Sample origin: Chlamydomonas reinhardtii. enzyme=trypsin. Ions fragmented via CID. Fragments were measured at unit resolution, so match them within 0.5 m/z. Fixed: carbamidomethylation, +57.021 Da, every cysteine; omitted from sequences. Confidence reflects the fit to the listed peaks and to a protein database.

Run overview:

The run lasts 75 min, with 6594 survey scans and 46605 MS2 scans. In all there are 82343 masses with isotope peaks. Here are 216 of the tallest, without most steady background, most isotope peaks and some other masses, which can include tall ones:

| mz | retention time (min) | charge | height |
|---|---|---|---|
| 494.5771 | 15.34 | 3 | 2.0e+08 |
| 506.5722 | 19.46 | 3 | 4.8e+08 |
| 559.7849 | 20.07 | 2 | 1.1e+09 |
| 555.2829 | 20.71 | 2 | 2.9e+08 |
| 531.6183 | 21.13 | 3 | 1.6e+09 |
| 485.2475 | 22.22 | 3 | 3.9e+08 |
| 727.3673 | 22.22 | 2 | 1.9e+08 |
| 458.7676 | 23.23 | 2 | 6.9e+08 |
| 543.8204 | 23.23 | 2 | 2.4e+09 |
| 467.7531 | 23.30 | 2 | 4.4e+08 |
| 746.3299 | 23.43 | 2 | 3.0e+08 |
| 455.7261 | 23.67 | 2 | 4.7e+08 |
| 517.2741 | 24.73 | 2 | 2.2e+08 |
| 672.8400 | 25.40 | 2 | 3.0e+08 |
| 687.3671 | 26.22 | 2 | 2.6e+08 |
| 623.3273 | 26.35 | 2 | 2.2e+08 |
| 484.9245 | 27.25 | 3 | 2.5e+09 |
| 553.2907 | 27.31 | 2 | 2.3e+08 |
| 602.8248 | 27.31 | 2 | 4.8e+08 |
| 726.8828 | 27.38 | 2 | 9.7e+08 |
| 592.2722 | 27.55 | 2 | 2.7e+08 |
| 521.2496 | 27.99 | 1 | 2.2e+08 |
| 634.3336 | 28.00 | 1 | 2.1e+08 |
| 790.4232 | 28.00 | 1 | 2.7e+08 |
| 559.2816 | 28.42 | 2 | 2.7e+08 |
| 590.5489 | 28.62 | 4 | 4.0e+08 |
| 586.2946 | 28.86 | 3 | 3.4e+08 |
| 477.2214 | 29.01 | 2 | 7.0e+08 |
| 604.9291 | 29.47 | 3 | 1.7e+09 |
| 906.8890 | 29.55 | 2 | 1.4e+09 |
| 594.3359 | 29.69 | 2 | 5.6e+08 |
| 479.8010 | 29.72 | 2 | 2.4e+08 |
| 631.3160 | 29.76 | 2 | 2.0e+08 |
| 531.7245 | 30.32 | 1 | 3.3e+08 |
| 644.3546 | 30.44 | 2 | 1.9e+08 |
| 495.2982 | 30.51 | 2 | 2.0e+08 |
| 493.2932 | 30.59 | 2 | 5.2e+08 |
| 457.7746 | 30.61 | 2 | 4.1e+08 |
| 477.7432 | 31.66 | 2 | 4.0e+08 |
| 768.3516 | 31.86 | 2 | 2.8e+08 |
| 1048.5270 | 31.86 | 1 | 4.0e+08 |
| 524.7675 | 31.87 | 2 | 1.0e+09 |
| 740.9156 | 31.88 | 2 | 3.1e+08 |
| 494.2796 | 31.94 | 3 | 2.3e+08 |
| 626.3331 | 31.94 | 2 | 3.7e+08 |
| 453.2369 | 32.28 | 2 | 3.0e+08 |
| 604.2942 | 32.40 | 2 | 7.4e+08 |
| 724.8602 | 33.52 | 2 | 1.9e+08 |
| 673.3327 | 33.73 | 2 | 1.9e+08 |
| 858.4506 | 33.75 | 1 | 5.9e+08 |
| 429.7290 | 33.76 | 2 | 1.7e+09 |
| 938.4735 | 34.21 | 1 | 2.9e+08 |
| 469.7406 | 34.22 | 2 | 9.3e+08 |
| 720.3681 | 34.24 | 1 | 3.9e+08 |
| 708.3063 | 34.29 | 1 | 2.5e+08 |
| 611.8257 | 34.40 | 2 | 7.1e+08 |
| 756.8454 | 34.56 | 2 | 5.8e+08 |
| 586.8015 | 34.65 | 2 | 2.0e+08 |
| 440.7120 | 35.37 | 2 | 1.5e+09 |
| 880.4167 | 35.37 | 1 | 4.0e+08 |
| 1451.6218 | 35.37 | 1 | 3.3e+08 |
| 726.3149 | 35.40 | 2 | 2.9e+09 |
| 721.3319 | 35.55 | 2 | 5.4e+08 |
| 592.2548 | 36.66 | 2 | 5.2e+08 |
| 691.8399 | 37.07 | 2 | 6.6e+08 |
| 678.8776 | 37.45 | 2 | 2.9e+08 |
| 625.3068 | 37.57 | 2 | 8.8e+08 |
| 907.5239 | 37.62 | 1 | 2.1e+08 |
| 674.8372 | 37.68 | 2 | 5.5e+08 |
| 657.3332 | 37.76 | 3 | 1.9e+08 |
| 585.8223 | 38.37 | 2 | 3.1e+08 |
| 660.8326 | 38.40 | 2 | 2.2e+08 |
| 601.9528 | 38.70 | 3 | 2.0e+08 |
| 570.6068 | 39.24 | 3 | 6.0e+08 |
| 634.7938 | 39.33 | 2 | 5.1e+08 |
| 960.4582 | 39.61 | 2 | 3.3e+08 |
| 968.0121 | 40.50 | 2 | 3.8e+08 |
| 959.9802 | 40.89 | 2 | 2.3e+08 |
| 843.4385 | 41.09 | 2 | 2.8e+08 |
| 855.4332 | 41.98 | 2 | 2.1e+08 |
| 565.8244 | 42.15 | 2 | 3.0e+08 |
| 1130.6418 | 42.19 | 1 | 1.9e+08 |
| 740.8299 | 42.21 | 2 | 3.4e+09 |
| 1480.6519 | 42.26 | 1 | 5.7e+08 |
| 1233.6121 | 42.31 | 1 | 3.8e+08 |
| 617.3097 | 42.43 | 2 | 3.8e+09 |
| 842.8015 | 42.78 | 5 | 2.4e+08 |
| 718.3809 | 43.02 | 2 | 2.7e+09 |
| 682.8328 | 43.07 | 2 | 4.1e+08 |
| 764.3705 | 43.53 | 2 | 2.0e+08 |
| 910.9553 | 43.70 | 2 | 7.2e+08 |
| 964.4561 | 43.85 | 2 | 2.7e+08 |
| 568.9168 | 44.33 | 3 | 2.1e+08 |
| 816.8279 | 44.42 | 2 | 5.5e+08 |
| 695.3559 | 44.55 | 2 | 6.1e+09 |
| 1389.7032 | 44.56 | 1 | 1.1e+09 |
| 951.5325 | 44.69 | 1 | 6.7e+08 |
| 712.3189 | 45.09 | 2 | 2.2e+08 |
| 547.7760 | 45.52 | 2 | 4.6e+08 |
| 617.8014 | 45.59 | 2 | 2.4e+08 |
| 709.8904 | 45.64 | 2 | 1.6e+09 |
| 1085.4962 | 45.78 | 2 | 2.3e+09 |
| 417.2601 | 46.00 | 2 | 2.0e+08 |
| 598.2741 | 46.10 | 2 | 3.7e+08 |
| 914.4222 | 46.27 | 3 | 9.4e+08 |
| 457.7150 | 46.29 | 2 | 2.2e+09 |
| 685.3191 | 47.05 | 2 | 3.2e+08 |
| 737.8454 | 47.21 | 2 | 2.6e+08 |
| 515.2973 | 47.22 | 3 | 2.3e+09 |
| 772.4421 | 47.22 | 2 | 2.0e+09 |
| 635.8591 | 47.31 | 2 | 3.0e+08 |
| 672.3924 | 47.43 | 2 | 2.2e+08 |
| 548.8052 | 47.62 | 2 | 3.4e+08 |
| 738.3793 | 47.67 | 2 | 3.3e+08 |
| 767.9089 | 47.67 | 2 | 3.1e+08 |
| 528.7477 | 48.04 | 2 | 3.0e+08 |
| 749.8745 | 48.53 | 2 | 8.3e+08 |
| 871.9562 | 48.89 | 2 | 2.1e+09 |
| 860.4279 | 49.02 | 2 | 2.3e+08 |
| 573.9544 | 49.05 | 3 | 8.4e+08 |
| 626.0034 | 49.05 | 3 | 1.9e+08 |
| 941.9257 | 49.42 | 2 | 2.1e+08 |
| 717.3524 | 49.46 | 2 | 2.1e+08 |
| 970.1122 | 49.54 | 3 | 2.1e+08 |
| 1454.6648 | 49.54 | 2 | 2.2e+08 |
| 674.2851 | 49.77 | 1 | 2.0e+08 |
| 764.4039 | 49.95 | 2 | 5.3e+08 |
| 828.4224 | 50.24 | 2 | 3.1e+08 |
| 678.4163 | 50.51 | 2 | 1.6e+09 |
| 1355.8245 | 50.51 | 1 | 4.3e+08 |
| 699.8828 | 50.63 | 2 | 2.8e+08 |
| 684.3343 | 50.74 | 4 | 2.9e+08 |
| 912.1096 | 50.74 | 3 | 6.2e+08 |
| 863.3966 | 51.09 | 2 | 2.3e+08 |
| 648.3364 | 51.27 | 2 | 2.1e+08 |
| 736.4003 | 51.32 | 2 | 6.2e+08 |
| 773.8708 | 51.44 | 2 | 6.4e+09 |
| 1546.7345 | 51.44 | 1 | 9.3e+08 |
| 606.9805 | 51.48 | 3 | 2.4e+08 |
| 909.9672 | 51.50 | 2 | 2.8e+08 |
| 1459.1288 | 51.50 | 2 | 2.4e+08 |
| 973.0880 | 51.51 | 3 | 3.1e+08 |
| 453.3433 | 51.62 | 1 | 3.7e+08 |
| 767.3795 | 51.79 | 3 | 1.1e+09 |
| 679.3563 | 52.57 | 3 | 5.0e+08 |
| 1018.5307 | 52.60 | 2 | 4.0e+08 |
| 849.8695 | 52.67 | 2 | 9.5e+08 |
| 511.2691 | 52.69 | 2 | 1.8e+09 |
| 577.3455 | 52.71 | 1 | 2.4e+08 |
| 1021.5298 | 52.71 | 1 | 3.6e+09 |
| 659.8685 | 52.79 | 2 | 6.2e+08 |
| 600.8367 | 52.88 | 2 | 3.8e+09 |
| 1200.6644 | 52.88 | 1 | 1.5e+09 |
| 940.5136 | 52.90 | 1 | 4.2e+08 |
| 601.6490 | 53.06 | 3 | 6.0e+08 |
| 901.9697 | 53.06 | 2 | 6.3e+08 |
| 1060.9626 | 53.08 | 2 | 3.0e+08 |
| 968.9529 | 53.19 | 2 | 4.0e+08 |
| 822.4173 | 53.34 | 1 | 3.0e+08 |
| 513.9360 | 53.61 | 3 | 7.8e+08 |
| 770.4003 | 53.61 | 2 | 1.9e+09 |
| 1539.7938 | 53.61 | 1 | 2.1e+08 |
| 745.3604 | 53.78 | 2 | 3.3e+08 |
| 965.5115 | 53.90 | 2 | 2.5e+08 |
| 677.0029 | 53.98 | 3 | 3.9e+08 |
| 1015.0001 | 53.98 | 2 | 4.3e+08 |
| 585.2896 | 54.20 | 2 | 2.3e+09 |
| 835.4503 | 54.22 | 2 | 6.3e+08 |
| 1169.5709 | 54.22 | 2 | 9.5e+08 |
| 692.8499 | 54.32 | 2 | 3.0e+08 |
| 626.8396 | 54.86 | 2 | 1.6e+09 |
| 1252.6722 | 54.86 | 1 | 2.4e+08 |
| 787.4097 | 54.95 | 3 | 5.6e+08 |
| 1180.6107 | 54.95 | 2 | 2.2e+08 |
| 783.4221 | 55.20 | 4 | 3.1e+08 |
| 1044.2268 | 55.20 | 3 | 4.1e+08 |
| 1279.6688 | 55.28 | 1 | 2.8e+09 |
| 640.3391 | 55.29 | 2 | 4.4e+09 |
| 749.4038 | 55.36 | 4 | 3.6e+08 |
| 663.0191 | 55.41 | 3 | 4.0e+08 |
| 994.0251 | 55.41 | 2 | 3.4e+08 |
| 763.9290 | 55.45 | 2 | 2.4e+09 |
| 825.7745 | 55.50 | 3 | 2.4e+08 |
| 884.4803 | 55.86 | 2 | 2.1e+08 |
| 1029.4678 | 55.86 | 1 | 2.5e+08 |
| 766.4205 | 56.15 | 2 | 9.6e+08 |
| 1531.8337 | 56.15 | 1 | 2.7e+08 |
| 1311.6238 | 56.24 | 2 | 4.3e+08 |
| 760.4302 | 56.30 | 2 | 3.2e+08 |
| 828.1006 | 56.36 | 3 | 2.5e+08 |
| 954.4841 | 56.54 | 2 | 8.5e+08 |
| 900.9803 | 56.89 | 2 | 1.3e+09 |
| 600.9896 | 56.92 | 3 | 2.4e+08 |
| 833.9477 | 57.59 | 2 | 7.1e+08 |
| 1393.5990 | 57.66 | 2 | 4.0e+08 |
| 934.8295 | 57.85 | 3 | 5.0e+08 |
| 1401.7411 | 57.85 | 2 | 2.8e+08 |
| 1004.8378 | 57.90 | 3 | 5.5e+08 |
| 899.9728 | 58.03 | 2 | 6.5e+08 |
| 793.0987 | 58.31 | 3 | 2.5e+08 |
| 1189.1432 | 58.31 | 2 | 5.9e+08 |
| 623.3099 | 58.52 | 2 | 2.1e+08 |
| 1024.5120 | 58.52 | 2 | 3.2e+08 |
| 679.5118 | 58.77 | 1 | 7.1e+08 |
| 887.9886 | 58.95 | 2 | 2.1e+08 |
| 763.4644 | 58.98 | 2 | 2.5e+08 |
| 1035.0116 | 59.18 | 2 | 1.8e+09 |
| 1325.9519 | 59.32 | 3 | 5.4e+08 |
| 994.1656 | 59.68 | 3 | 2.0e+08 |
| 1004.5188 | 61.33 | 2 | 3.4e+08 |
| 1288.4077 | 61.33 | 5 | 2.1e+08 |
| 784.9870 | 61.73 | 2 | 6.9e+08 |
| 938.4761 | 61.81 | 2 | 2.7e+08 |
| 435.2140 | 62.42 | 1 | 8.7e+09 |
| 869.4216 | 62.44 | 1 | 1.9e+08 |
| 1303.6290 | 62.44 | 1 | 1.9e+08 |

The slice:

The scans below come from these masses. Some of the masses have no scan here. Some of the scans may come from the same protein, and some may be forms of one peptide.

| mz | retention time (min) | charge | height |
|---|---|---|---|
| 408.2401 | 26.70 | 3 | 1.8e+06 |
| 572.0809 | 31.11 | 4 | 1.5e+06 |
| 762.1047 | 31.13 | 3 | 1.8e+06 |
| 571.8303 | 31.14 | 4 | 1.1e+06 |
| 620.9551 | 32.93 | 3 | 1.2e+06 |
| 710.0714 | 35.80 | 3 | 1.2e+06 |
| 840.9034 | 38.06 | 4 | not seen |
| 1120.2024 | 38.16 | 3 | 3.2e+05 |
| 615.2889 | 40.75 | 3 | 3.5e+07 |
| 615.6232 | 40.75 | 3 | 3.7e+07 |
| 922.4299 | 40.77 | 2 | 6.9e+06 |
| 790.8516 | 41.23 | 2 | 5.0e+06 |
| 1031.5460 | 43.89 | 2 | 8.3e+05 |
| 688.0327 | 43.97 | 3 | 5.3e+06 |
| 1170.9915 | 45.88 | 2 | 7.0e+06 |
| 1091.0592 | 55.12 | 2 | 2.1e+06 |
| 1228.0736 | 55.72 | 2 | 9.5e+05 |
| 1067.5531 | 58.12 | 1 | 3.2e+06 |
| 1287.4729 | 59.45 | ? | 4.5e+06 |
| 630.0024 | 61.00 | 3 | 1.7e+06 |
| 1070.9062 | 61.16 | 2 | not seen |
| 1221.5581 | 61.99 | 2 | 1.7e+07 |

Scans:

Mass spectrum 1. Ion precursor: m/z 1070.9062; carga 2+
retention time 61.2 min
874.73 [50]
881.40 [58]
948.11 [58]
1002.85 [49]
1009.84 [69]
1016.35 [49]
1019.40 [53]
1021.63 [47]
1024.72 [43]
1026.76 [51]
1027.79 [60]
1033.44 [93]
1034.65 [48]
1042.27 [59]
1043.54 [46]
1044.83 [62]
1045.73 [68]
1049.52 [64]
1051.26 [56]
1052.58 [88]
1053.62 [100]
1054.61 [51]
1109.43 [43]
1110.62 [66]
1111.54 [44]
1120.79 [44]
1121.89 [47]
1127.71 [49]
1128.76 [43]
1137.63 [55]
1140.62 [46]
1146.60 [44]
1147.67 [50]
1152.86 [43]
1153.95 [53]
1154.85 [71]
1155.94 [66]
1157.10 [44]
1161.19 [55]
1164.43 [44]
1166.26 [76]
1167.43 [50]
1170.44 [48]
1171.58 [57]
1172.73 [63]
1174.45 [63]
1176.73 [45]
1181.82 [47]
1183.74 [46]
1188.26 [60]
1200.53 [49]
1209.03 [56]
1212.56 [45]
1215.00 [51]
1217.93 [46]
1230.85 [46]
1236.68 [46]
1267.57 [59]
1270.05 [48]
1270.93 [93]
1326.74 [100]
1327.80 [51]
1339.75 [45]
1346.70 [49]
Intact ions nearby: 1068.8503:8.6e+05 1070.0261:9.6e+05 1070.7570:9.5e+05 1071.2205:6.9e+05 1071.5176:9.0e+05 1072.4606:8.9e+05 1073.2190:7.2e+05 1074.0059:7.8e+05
Ranking: unknown

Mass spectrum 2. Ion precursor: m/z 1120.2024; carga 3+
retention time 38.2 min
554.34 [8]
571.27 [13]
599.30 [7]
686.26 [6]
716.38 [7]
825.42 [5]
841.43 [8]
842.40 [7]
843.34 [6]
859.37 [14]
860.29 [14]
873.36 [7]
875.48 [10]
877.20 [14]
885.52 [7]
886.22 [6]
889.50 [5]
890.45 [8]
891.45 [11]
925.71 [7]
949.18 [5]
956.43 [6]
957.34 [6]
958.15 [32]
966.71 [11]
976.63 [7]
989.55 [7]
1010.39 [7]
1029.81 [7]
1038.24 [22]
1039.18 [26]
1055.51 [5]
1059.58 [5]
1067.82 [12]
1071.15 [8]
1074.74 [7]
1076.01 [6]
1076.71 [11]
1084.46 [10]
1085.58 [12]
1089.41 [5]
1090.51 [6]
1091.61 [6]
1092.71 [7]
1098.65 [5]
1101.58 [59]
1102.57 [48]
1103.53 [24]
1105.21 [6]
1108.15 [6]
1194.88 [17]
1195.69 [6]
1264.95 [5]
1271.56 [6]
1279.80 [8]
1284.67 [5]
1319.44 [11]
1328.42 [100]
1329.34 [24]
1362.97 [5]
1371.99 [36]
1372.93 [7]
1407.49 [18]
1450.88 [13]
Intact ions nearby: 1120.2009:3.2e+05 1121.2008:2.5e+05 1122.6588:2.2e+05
Ranking: {"ASGDGASASPGLGANAPEATPDHVHDNSVSTISLR": "probable, 90%"}
Protein: CobW C-terminal domain-containing protein (CHLRE_01g052000v5, A0A2K3E861)
Labelled peaks:
976.63 y9
1091.61 y10
1038.24 y19++
1194.88 y23++
1279.80 y25++
1328.42 y26++
1371.99 y27++
1407.49 y28++
1450.88 y29++
1067.82 y33+++
1284.67 b16
890.45 b21++
958.15 b31+++
571.27 y5-H2O
1319.44 y26-H2O++
599.30 b8-H2O
686.26 b9-H2O

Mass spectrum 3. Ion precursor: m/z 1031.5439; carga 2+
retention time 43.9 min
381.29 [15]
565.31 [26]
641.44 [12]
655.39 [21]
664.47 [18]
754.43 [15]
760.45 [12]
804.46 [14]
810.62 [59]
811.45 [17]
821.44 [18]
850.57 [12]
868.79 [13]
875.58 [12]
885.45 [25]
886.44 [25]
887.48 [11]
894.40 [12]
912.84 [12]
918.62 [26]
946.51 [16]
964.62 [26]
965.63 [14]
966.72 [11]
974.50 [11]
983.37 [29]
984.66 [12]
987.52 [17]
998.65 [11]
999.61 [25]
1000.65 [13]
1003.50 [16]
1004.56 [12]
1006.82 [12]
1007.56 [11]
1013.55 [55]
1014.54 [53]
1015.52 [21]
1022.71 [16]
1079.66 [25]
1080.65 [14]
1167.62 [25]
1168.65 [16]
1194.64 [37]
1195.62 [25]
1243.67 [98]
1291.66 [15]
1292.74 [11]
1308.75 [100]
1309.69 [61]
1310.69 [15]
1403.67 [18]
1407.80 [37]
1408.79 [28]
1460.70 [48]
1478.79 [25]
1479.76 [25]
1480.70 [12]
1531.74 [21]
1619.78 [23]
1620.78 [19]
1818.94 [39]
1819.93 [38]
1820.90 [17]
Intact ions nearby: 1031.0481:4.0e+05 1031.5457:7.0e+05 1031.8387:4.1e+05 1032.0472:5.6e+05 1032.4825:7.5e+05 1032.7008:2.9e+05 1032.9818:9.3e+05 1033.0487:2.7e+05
Ranking: {"LIVEEAVNDDNSVVALHPK": "secure, 99%"}
Protein: Uncharacterized protein (CHLRE_06g269950v5, A8HW56)
Labelled peaks:
381.29 y3
565.31 y5
664.47 y6
850.57 y8
964.62 y9
1079.66 y10
1194.64 y11
1308.75 y12
1407.80 y13
1478.79 y14
804.46 y15++
918.62 y17++
655.39 b6
754.43 b7
1818.94 b17
1291.66 y12-NH3
1022.71 p-H2O++
965.63 y9 isotope
1080.65 y10 isotope
1292.74 y12-NH3 isotope
1309.69 y12 isotope
1408.79 y13 isotope
1819.93 b17 isotope

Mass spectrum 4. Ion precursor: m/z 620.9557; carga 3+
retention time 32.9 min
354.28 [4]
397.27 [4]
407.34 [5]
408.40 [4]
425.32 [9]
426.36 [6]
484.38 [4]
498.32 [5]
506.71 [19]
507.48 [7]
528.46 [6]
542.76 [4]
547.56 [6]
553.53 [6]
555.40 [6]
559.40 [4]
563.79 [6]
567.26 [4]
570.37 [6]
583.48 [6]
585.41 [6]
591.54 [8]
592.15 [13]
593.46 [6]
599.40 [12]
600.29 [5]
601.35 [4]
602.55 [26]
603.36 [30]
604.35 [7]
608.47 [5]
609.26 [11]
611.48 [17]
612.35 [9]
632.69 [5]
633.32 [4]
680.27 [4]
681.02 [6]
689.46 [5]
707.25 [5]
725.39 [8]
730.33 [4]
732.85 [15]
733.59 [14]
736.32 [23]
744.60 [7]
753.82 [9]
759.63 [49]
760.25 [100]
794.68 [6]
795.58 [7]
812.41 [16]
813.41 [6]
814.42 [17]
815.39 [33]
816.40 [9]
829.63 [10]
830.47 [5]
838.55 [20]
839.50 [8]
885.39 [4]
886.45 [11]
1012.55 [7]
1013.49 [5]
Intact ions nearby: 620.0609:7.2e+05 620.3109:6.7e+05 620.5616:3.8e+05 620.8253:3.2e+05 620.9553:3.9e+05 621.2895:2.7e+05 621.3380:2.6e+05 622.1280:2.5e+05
Ranking: {"SPSTQSYTDYM[Oxidation]VSLHK selected as M+1": "probable, 90%"}
Protein: COP-II coat subunit (CHLRE_02g091150v5, A0A2K3E191)
Labelled peaks:
397.27 y3
583.48 y5
730.33 y6
555.40 y9++
838.55 y14++

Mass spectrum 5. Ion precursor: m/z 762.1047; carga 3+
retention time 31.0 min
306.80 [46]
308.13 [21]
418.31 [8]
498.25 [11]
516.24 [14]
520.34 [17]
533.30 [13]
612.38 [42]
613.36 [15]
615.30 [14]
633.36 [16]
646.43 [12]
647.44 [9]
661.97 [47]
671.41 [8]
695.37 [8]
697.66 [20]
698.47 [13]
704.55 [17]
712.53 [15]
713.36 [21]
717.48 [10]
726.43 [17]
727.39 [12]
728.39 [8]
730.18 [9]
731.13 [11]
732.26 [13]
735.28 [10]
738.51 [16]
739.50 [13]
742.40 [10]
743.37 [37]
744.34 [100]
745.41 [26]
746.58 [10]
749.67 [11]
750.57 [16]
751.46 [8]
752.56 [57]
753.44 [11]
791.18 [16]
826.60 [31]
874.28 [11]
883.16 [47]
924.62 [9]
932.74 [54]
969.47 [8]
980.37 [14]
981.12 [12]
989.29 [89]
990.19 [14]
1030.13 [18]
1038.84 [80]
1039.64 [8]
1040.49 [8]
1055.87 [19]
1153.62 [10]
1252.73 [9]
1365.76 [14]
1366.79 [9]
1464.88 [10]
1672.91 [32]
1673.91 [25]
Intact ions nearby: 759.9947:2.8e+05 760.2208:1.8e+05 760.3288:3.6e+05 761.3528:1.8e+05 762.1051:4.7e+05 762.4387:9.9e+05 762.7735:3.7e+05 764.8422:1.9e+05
Ranking: {"AHVIVIAATNRPNSIDPALRR": "secure, 99%"}
Protein: Uncharacterized protein (CHLRE_06g269950v5, A8HW56)
Labelled peaks:
612.38 y5
306.80 y5++
727.39 y6
791.18 y14++
826.60 y15++
883.16 y16++
932.74 y17++
989.29 y18++
1038.84 y19++
738.51 y20+++
308.13 b3
520.34 b5
633.36 b6
1672.91 b16
1055.87 b20++
615.30 b6-H2O
969.47 b19-NH3++
613.36 y5 isotope
1673.91 b16 isotope

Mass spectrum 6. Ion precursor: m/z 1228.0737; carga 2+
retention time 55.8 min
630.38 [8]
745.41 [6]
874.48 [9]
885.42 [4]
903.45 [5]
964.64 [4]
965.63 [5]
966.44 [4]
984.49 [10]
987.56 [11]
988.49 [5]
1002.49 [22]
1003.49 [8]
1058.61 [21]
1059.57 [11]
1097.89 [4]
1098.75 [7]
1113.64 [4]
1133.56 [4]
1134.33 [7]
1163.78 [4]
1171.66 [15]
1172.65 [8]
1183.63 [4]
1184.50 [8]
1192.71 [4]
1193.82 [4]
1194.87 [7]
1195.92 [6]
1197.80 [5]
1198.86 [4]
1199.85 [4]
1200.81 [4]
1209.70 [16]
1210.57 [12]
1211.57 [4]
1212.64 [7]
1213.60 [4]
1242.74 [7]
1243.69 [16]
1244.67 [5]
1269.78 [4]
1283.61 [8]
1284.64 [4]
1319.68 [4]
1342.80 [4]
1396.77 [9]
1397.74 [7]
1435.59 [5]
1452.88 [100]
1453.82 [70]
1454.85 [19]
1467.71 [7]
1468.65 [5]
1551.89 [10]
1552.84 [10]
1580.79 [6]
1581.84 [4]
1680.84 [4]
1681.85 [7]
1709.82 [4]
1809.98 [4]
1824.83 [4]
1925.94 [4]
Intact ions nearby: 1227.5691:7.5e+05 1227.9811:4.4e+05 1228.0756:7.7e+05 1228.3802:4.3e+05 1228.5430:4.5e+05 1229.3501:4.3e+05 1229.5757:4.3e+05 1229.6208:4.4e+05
Ranking: {"MGPEDDEEVPLALALEDTGPAER selected as M+1": "secure, 99%"}
Protein: CobW C-terminal domain-containing protein (CHLRE_01g052000v5, A0A2K3E861)
Labelled peaks:
630.38 y6
745.41 y7
874.48 y8
987.56 y9
1058.61 y10
1171.66 y11
1242.74 y12
1452.88 y14
1551.89 y15
1809.98 y17
903.45 b8
1002.49 b9
1212.64 b11
1283.61 b12
1396.77 b13
1467.71 b14
1580.79 b15
1709.82 b16
1824.83 b17
1925.94 b18
885.42 b8-H2O
984.49 b9-H2O
1681.85 a16
988.49 y9 isotope
1003.49 b9 isotope
1059.57 y10 isotope
1172.65 y11 isotope
1213.60 b11 isotope
1284.64 b12 isotope
1397.74 b13 isotope
1453.82 y14 isotope
1468.65 b14 isotope
1552.84 y15 isotope
1581.84 b15 isotope

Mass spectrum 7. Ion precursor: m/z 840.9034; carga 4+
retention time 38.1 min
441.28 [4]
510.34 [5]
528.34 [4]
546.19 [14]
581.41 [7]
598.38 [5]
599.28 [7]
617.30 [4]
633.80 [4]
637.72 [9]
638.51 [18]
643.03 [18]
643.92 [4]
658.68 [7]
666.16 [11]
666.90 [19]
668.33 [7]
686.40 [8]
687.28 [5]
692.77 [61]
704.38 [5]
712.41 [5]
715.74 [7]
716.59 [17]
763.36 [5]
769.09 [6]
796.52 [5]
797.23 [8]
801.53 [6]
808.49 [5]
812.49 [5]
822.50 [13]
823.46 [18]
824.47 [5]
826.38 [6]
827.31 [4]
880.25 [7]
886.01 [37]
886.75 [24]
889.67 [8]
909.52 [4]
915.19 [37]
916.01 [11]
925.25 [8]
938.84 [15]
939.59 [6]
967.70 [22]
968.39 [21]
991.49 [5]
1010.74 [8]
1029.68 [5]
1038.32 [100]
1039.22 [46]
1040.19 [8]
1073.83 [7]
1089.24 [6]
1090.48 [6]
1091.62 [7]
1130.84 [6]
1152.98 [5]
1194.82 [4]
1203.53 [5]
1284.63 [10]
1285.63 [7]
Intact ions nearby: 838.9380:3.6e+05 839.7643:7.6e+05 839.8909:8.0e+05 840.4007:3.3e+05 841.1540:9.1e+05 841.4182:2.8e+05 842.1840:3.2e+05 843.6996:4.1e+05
Ranking: {"ASGDGASASPGLGANAPEATPDHVHDNSVSTISLR selected as M+2": "probable, 85%"}
Protein: CobW C-terminal domain-containing protein (CHLRE_01g052000v5, A0A2K3E861)
Labelled peaks:
1091.62 y10
925.25 y17++
1038.32 y19++
692.77 y19+++
1130.84 y21++
1194.82 y23++
886.01 y26+++
915.19 y27+++
967.70 y29+++
546.19 b7
617.30 b8
704.38 b9
801.53 b10
1284.63 b16
643.03 b16++
599.28 b8-H2O
686.40 b9-H2O or y19-H2O+++
938.84 y28+++ or b22-H2O++
1285.63 b16 isotope

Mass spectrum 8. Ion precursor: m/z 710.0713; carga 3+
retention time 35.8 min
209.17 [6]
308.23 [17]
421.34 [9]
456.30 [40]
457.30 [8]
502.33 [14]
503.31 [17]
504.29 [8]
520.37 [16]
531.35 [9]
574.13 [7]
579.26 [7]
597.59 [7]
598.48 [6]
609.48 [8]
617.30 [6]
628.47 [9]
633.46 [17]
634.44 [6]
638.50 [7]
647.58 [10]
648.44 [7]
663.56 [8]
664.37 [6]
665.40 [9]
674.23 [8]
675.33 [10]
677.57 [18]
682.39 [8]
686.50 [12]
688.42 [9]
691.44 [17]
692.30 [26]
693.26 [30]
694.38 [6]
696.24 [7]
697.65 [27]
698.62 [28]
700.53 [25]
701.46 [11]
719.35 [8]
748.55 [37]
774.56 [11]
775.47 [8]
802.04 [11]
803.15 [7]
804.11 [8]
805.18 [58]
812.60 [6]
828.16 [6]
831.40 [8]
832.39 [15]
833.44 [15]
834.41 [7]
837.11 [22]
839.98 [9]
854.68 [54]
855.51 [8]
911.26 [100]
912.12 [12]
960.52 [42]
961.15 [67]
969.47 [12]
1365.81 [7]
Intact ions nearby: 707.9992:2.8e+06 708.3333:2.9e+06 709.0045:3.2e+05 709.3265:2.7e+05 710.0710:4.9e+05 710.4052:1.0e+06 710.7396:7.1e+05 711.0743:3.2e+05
Compared with scan 5, this peptide measures about 156.10 Da lighter. Shared peaks include that scan's b3, b5 and b6. Shifted by that mass, divided by the ion's charge: scan 5's y5 to 456.30 (y4 here), y15++ to 748.55 (y14++ here), y16++ to 805.18 (y15++ here), y17++ to 854.68 (y16++ here), y18++ to 911.26 (y17++ here).
Ranking: {"AHVIVIAATNRPNSIDPALR": "probable, 90%"}
Protein: Uncharacterized protein (CHLRE_06g269950v5, A8HW56)
Labelled peaks:
456.30 y4
677.57 y12++
748.55 y14++
805.18 y15++
854.68 y16++
911.26 y17++
960.52 y18++
209.17 b2
308.23 b3
421.34 b4
520.37 b5
633.46 b6
574.13 b11++
837.11 b16++
502.33 b5-H2O
828.16 b16-H2O++
686.50 b7-H2O or y19+++
457.30 y4 isotope
634.44 b6 isotope

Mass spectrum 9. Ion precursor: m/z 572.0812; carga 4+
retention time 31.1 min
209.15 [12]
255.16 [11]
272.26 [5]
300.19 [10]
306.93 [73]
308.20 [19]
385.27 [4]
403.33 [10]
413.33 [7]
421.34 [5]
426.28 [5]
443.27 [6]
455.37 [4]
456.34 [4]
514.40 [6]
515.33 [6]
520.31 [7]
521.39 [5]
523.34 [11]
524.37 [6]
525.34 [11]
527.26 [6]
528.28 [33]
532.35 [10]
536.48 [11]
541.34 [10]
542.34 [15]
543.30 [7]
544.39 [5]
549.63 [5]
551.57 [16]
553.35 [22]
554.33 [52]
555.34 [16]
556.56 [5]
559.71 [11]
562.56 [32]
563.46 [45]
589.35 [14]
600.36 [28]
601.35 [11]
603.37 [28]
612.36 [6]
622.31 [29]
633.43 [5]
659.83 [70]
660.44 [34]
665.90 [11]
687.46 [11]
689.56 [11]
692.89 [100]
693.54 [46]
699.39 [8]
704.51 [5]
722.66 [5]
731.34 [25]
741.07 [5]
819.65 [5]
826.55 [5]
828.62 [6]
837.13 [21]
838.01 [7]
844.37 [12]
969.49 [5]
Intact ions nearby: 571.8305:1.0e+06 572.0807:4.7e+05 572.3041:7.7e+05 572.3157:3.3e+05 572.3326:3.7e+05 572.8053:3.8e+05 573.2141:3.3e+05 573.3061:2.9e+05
Ranking: {"AHVIVIAATNRPNSIDPALRR selected as M+1": "secure, 99%"}
Protein: Uncharacterized protein (CHLRE_06g269950v5, A8HW56)
Labelled peaks:
612.36 y5
306.93 y5++
826.55 y15++
551.57 y15+++
589.35 y16+++
659.83 y18+++
692.89 y19+++
209.15 b2
308.20 b3
421.34 b4
520.31 b5
633.43 b6
704.51 b7
837.13 b16++
403.33 b4-H2O
622.31 b12++ or y17+++

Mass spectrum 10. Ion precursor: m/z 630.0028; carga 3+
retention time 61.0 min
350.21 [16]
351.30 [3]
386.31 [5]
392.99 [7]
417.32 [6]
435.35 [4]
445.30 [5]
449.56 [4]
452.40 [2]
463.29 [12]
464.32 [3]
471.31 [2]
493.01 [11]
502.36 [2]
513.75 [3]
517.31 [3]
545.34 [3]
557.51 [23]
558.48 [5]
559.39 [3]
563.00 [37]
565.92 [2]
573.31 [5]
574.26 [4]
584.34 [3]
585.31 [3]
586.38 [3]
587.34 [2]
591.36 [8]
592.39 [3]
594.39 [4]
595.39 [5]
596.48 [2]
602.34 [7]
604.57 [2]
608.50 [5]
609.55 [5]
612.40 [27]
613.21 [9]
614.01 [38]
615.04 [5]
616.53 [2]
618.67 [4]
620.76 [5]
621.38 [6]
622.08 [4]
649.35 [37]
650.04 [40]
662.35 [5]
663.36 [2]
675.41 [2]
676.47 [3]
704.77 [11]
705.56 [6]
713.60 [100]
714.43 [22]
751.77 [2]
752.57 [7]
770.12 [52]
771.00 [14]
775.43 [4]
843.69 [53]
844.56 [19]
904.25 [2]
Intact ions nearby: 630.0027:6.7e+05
Ranking: {"SDFLQALESLLERPGGR": "secure, 99%"}
Protein: CobW C-terminal domain-containing protein (CHLRE_01g052000v5, A0A2K3E861)
Labelled peaks:
386.31 y4
493.01 y9++
557.51 y10++
614.01 y11++
649.35 y12++
713.60 y13++
770.12 y14++
843.69 y15++
563.00 y15+++
350.21 b3
463.29 b4
591.36 b5
662.35 b6
775.43 b7
704.77 y13-H2O++ or y13-NH3++
351.30 b3 isotope
464.32 b4 isotope
592.39 b5 isotope
663.36 b6 isotope

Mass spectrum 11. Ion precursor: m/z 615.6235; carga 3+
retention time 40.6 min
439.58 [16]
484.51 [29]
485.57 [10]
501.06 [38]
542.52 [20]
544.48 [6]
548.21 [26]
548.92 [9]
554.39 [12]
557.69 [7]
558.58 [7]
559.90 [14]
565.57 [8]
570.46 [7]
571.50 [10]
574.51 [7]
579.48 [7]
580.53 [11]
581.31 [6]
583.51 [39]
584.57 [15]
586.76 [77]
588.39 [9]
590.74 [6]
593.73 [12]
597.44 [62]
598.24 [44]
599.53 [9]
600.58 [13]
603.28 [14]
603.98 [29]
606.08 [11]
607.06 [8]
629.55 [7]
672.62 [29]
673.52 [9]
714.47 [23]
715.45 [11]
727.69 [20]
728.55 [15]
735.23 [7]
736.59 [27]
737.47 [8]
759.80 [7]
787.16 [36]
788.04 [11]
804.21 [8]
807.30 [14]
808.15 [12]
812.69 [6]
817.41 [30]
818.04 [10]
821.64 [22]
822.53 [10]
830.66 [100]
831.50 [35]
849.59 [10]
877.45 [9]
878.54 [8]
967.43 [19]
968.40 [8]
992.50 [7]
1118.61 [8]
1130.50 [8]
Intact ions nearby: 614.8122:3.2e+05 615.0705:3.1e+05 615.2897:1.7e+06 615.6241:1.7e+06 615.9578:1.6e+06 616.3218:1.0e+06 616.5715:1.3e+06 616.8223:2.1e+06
Ranking: {"SPSTQSYTDYMVSLHK selected as M+1": "secure, 99%"}
Protein: COP-II coat subunit (CHLRE_02g091150v5, A0A2K3E191)
Labelled peaks:
583.51 y5
714.47 y6
877.45 y7
439.58 y7++
992.50 y8
672.62 y11++
736.59 y12++
787.16 y13++
830.66 y14++
586.76 y15+++
501.06 b5
588.39 b6
967.43 b9
1130.50 b10
849.59 b15++
570.46 b6-H2O
484.51 b9++ or y4
584.57 y5 isotope
715.45 y6 isotope
968.40 b9 isotope

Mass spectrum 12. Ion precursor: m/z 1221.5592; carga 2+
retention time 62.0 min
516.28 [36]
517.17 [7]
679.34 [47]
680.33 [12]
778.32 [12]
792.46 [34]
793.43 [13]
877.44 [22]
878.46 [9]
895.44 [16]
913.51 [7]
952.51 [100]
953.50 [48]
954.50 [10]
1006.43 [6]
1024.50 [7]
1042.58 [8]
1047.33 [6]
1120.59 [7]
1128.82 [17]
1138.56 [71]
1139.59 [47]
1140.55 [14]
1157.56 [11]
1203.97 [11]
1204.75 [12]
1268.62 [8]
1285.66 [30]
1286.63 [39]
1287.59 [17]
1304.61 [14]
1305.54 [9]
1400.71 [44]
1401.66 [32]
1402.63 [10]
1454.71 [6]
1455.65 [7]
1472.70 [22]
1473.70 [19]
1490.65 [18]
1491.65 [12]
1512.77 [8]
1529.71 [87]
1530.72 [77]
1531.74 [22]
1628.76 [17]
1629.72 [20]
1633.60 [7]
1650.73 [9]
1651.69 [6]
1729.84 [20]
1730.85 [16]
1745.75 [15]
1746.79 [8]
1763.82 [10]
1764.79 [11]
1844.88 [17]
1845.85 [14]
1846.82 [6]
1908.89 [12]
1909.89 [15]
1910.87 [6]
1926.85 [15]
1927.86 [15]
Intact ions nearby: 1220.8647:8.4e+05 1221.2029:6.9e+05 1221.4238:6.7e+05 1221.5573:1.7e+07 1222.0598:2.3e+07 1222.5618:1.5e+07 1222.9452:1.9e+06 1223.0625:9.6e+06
Ranking: {"SVYTFDTVEDFWCLYNNIR": "secure, 99%"}
Protein: eIF-4F 25 kDa subunit (CHLRE_03g199900v5, A8IXR5)
Labelled peaks:
516.28 y4
679.34 y5
792.46 y6
952.51 y7
1138.56 y8
1285.66 y9
1400.71 y10
1529.71 y11
1628.76 y12
1729.84 y13
1844.88 y14
1047.33 y16++
1128.82 y17++
913.51 b8
1042.58 b9
1157.56 b10
1304.61 b11
1490.65 b12
1650.73 b13
1763.82 b14
1926.85 b15
1120.59 y8-H2O
1268.62 y9-NH3
1512.77 y11-NH3
895.44 b8-H2O
1024.50 b9-H2O
1286.63 b11-H2O
1472.70 b12-H2O
1633.60 b13-NH3
1745.75 b14-H2O
1908.89 b15-H2O
517.17 y4 isotope
680.33 y5 isotope
793.43 y6 isotope
953.50 y7 isotope
1139.59 y8 isotope
1287.59 b11-H2O isotope
1305.54 b11 isotope
1401.66 y10 isotope
1473.70 b12-H2O isotope
1491.65 b12 isotope
1530.72 y11 isotope
1629.72 y12 isotope
1651.69 b13 isotope
1730.85 y13 isotope
1746.79 b14-H2O isotope
1764.79 b14 isotope
1845.85 y14 isotope
1927.86 b15 isotope

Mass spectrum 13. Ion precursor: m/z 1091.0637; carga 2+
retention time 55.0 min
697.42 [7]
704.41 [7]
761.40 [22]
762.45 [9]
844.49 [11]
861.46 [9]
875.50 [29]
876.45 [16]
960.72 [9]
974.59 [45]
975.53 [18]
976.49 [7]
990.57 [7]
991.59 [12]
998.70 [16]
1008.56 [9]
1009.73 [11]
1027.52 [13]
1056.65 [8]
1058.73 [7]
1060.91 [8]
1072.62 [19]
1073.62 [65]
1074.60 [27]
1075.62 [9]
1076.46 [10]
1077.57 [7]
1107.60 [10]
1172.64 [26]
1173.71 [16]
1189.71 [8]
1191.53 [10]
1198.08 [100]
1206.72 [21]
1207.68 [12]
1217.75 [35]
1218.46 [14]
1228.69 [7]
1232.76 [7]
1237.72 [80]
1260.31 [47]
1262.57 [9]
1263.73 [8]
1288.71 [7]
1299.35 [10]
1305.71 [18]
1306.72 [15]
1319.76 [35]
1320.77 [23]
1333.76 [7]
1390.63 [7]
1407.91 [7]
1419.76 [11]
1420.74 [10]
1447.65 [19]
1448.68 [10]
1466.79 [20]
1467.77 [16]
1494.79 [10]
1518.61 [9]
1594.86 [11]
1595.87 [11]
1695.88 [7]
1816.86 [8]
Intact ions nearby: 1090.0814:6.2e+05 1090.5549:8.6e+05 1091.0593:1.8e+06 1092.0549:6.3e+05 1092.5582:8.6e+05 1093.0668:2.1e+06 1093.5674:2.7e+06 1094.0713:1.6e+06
Ranking: {"AVANETGAFFVVVNGPEIMSK selected as M+1": "probable, 90%"}
Protein: Uncharacterized protein (CHLRE_06g269950v5, A8HW56)
Labelled peaks:
704.41 y6
761.40 y7
875.50 y8
974.59 y9
1073.62 y10
1172.64 y11
1319.76 y12
1466.79 y13
1594.86 y15
1695.88 y16
861.46 b9
1008.56 b10
1107.60 b11
1206.72 b12
1305.71 b13
1419.76 b14
1056.65 y10-NH3
697.42 b8-NH3
844.49 b9-NH3
990.57 b10-H2O
991.59 b10-NH3
1189.71 b12-NH3
1288.71 b13-NH3
762.45 y7 isotope
876.45 y8 isotope
975.53 y9 isotope
1074.60 y10 isotope
1173.71 y11 isotope
1207.68 b12 isotope
1306.72 b13 isotope
1320.77 y12 isotope
1420.74 b14 isotope
1467.77 y13 isotope
1595.87 y15 isotope

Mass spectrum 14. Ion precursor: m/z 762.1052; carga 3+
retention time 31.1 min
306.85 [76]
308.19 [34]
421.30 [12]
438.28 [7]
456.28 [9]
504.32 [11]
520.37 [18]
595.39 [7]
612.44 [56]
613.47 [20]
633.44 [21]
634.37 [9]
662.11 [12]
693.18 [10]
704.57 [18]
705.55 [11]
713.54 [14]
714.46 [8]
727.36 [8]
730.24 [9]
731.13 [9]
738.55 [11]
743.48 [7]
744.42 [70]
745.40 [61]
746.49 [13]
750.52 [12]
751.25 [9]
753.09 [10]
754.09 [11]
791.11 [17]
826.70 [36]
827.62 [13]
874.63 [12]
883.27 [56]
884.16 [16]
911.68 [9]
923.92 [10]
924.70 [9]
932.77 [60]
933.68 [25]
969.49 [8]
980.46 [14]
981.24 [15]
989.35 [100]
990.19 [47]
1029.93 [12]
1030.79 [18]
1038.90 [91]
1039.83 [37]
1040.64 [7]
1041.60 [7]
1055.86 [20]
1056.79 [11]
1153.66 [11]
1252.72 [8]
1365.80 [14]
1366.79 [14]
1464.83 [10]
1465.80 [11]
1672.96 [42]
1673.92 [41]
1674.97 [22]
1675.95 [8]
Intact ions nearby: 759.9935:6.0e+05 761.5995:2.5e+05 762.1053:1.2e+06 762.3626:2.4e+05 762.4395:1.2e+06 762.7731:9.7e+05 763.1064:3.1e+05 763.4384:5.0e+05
The same precursor as scan 5 and at about the same time. Shared peaks include scan 5's y6, y14++, y15++, y16++, y17++, y18++, y19++ and y20+++.
Ranking: {"AHVIVIAATNRPNSIDPALRR": "secure, 99%"}
Protein: Uncharacterized protein (CHLRE_06g269950v5, A8HW56)
Labelled peaks:
612.44 y5
306.85 y5++
727.36 y6
1041.60 y9
504.32 y13+++
791.11 y14++
826.70 y15++
883.27 y16++
932.77 y17++
989.35 y18++
1038.90 y19++
738.55 y20+++
308.19 b3
421.30 b4
520.37 b5
633.44 b6
704.57 b7
1672.96 b16
1055.86 b20++
595.39 y5-NH3
613.47 y5 isotope
634.37 b6 isotope
1673.92 b16 isotope

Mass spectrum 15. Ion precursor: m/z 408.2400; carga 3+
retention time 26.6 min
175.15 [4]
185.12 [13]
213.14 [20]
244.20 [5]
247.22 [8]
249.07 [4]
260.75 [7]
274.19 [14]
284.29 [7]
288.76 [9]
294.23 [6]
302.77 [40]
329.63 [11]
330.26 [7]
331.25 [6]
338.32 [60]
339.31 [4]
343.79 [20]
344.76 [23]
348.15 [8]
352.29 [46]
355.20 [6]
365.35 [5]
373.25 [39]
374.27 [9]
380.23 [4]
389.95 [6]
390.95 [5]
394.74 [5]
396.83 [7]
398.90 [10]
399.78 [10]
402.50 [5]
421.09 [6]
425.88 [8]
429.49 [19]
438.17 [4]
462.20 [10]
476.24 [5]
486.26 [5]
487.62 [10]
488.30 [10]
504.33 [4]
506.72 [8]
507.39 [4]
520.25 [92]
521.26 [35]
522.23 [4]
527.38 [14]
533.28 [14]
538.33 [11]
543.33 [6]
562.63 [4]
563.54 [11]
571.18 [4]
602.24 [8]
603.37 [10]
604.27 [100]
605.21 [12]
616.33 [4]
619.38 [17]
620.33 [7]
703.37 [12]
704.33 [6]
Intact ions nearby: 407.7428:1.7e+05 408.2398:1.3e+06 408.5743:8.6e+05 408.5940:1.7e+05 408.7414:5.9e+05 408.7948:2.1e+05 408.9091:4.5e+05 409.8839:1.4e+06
Ranking: {"PLHQQVFVVR": "secure, 99%"}
Protein: COP-II coat subunit (CHLRE_02g091150v5, A0A2K3E191)
Labelled peaks:
175.15 y1
274.19 y2
373.25 y3
520.25 y4
619.38 y5
338.32 y8+++
563.54 y9++
348.15 b3
476.24 b4
604.27 b5
302.77 b5++
703.37 b6
352.29 b6++
355.20 y3-H2O
521.26 y4 isotope
605.21 b5 isotope
620.33 y5 isotope
704.33 b6 isotope

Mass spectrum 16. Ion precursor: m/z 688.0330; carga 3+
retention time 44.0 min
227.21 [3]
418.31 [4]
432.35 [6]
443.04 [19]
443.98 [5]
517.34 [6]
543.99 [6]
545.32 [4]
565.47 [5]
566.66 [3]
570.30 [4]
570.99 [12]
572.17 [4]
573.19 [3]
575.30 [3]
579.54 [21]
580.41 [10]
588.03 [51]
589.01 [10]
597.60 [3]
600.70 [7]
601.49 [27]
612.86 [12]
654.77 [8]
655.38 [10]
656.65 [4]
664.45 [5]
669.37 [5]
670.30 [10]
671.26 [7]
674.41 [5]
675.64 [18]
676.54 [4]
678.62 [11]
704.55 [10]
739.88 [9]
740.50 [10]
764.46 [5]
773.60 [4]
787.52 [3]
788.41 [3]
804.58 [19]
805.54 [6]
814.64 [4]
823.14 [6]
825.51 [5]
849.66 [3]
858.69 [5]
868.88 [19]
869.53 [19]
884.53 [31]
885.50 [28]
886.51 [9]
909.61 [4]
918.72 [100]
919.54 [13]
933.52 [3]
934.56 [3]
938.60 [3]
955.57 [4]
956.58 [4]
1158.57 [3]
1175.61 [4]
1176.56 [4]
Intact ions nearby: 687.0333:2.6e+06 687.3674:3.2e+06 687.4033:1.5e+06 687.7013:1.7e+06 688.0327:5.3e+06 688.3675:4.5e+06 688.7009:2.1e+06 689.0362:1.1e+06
The same neutral mass as scan 3, at another charge and at about the same time. Shared peaks include that scan's b6, y5, y6, y15++ and y17++.
Ranking: {"LIVEEAVNDDNSVVALHPK": "secure, 99%"}
Protein: Uncharacterized protein (CHLRE_06g269950v5, A8HW56)
Labelled peaks:
565.47 y5
664.45 y6
654.77 y12++
704.55 y13++
739.88 y14++
804.58 y15++
868.88 y16++
918.72 y17++
612.86 y17+++
227.21 b2
655.38 b6

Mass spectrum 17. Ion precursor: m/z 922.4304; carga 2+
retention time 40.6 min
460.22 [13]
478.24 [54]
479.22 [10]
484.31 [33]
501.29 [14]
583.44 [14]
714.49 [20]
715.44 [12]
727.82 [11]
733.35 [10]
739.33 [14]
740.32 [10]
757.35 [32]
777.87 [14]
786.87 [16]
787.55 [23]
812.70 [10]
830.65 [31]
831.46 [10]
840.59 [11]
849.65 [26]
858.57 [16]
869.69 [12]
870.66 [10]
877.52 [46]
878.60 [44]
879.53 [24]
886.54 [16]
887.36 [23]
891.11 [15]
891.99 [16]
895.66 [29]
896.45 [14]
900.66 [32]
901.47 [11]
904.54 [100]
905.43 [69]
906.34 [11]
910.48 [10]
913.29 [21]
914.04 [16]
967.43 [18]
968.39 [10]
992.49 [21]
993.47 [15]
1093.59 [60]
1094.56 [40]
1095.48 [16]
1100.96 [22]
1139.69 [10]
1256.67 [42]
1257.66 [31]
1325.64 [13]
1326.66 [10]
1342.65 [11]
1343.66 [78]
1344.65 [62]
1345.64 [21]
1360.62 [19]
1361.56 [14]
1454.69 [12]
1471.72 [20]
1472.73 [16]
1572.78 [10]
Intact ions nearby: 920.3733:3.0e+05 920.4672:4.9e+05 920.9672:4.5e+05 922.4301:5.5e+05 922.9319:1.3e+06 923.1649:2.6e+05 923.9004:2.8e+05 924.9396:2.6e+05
Ranking: {"SPSTQSYTDYMVSLHK": "secure, 99%"}
Protein: COP-II coat subunit (CHLRE_02g091150v5, A0A2K3E191)
Labelled peaks:
484.31 y4
583.44 y5
714.49 y6
877.52 y7
992.49 y8
1093.59 y9
1256.67 y10
1343.66 y11
1471.72 y12
1572.78 y13
786.87 y13++
830.65 y14++
501.29 b5
967.43 b9
1360.62 b12
1325.64 y11-H2O
1454.69 y12-NH3
733.35 b7-H2O
1342.65 b12-H2O
968.39 b9 isotope
993.47 y8 isotope
1094.56 y9 isotope
1257.66 y10 isotope
1344.65 y11 isotope
1361.56 b12 isotope
1472.73 y12 isotope

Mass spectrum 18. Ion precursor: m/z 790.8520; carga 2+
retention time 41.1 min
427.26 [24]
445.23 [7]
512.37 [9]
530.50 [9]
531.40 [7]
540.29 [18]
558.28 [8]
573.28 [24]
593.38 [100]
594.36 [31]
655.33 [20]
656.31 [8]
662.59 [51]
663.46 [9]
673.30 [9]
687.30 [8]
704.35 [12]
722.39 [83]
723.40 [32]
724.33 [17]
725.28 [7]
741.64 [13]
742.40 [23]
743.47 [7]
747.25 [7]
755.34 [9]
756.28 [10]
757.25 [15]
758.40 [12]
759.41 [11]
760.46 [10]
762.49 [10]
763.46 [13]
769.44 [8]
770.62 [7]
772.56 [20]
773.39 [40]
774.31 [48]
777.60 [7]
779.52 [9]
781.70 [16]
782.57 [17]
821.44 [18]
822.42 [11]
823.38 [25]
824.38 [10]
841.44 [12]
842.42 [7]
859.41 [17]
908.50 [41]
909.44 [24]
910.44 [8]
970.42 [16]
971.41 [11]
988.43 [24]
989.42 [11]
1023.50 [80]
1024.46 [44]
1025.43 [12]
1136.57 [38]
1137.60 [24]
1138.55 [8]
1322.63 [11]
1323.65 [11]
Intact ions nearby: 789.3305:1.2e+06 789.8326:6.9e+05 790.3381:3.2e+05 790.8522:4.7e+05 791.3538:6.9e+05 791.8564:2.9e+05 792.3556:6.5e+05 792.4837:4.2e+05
Ranking: {"EEGEIDSVEPDFSK": "secure, 99%"}
Protein: eIF-4F 25 kDa subunit (CHLRE_03g199900v5, A8IXR5)
Labelled peaks:
593.38 y5
722.39 y6
821.44 y7
908.50 y8
1023.50 y9
512.37 y9++
1136.57 y10
1322.63 y12
445.23 b4
558.28 b5
673.30 b6
859.41 b8
988.43 b9
704.35 y6-H2O
427.26 b4-H2O
540.29 b5-H2O
655.33 b6-H2O
742.40 b7-H2O
841.44 b8-H2O
970.42 b9-H2O
594.36 y5 isotope
656.31 b6-H2O isotope
723.40 y6 isotope
743.47 b7-H2O isotope
822.42 y7 isotope
909.44 y8 isotope
971.41 b9-H2O isotope
989.42 b9 isotope
1024.46 y9 isotope
1137.60 y10 isotope
1323.65 y12 isotope

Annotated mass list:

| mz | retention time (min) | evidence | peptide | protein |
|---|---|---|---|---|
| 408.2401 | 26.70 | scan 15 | PLHQQVFVVR | COP-II coat subunit (A0A2K3E191) |
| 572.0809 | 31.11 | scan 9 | AHVIVIAATNRPNSIDPALRR selected as M+1 | Uncharacterized protein (A8HW56) |
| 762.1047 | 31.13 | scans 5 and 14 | AHVIVIAATNRPNSIDPALRR | Uncharacterized protein (A8HW56) |
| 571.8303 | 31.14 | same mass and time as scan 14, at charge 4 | AHVIVIAATNRPNSIDPALRR | Uncharacterized protein (A8HW56) |
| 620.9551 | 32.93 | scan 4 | SPSTQSYTDYM[Oxidation]VSLHK selected as M+1 | COP-II coat subunit (A0A2K3E191) |
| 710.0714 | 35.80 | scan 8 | AHVIVIAATNRPNSIDPALR | Uncharacterized protein (A8HW56) |
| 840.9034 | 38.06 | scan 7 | ASGDGASASPGLGANAPEATPDHVHDNSVSTISLR selected as M+2 | CobW C-terminal domain-containing protein (A0A2K3E861) |
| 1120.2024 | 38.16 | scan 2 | ASGDGASASPGLGANAPEATPDHVHDNSVSTISLR | CobW C-terminal domain-containing protein (A0A2K3E861) |
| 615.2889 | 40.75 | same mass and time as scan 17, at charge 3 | SPSTQSYTDYMVSLHK | COP-II coat subunit (A0A2K3E191) |
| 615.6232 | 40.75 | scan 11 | SPSTQSYTDYMVSLHK selected as M+1 | COP-II coat subunit (A0A2K3E191) |
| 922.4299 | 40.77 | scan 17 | SPSTQSYTDYMVSLHK | COP-II coat subunit (A0A2K3E191) |
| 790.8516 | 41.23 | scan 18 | EEGEIDSVEPDFSK | eIF-4F 25 kDa subunit (A8IXR5) |
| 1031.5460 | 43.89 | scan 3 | LIVEEAVNDDNSVVALHPK | Uncharacterized protein (A8HW56) |
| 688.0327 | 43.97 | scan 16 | LIVEEAVNDDNSVVALHPK | Uncharacterized protein (A8HW56) |
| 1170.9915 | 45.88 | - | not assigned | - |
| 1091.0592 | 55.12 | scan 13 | AVANETGAFFVVVNGPEIMSK selected as M+1 | Uncharacterized protein (A8HW56) |
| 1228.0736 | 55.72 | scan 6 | MGPEDDEEVPLALALEDTGPAER selected as M+1 | CobW C-terminal domain-containing protein (A0A2K3E861) |
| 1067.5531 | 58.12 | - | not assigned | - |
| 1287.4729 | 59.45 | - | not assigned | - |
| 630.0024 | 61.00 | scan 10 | SDFLQALESLLERPGGR | CobW C-terminal domain-containing protein (A0A2K3E861) |
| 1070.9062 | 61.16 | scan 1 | not assigned | - |
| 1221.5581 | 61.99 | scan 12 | SVYTFDTVEDFWCLYNNIR | eIF-4F 25 kDa subunit (A8IXR5) |

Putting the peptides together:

- Scans 2, 6, 7 and 10: 3 peptides of CobW C-terminal domain-containing protein (CHLRE_01g052000v5, A0A2K3E861). These scans cover residues 1-23, 109-125 and 365-399 of its 495 residues.
- Scans 3, 5, 8, 9, 13, 14 and 16: 4 peptides of Uncharacterized protein (CHLRE_06g269950v5, A8HW56). These scans cover residues 34-52, 264-284 and 346-366 of its 817 residues.
- Scans 4, 11, 15 and 17: 2 peptides of COP-II coat subunit (CHLRE_02g091150v5, A0A2K3E191). These scans cover residues 997-1006 and 1024-1039 of its 1044 residues.
- Scans 12 and 18: 2 peptides of eIF-4F 25 kDa subunit (CHLRE_03g199900v5, A8IXR5). These scans cover residues 6-19 and 49-67 of its 202 residues.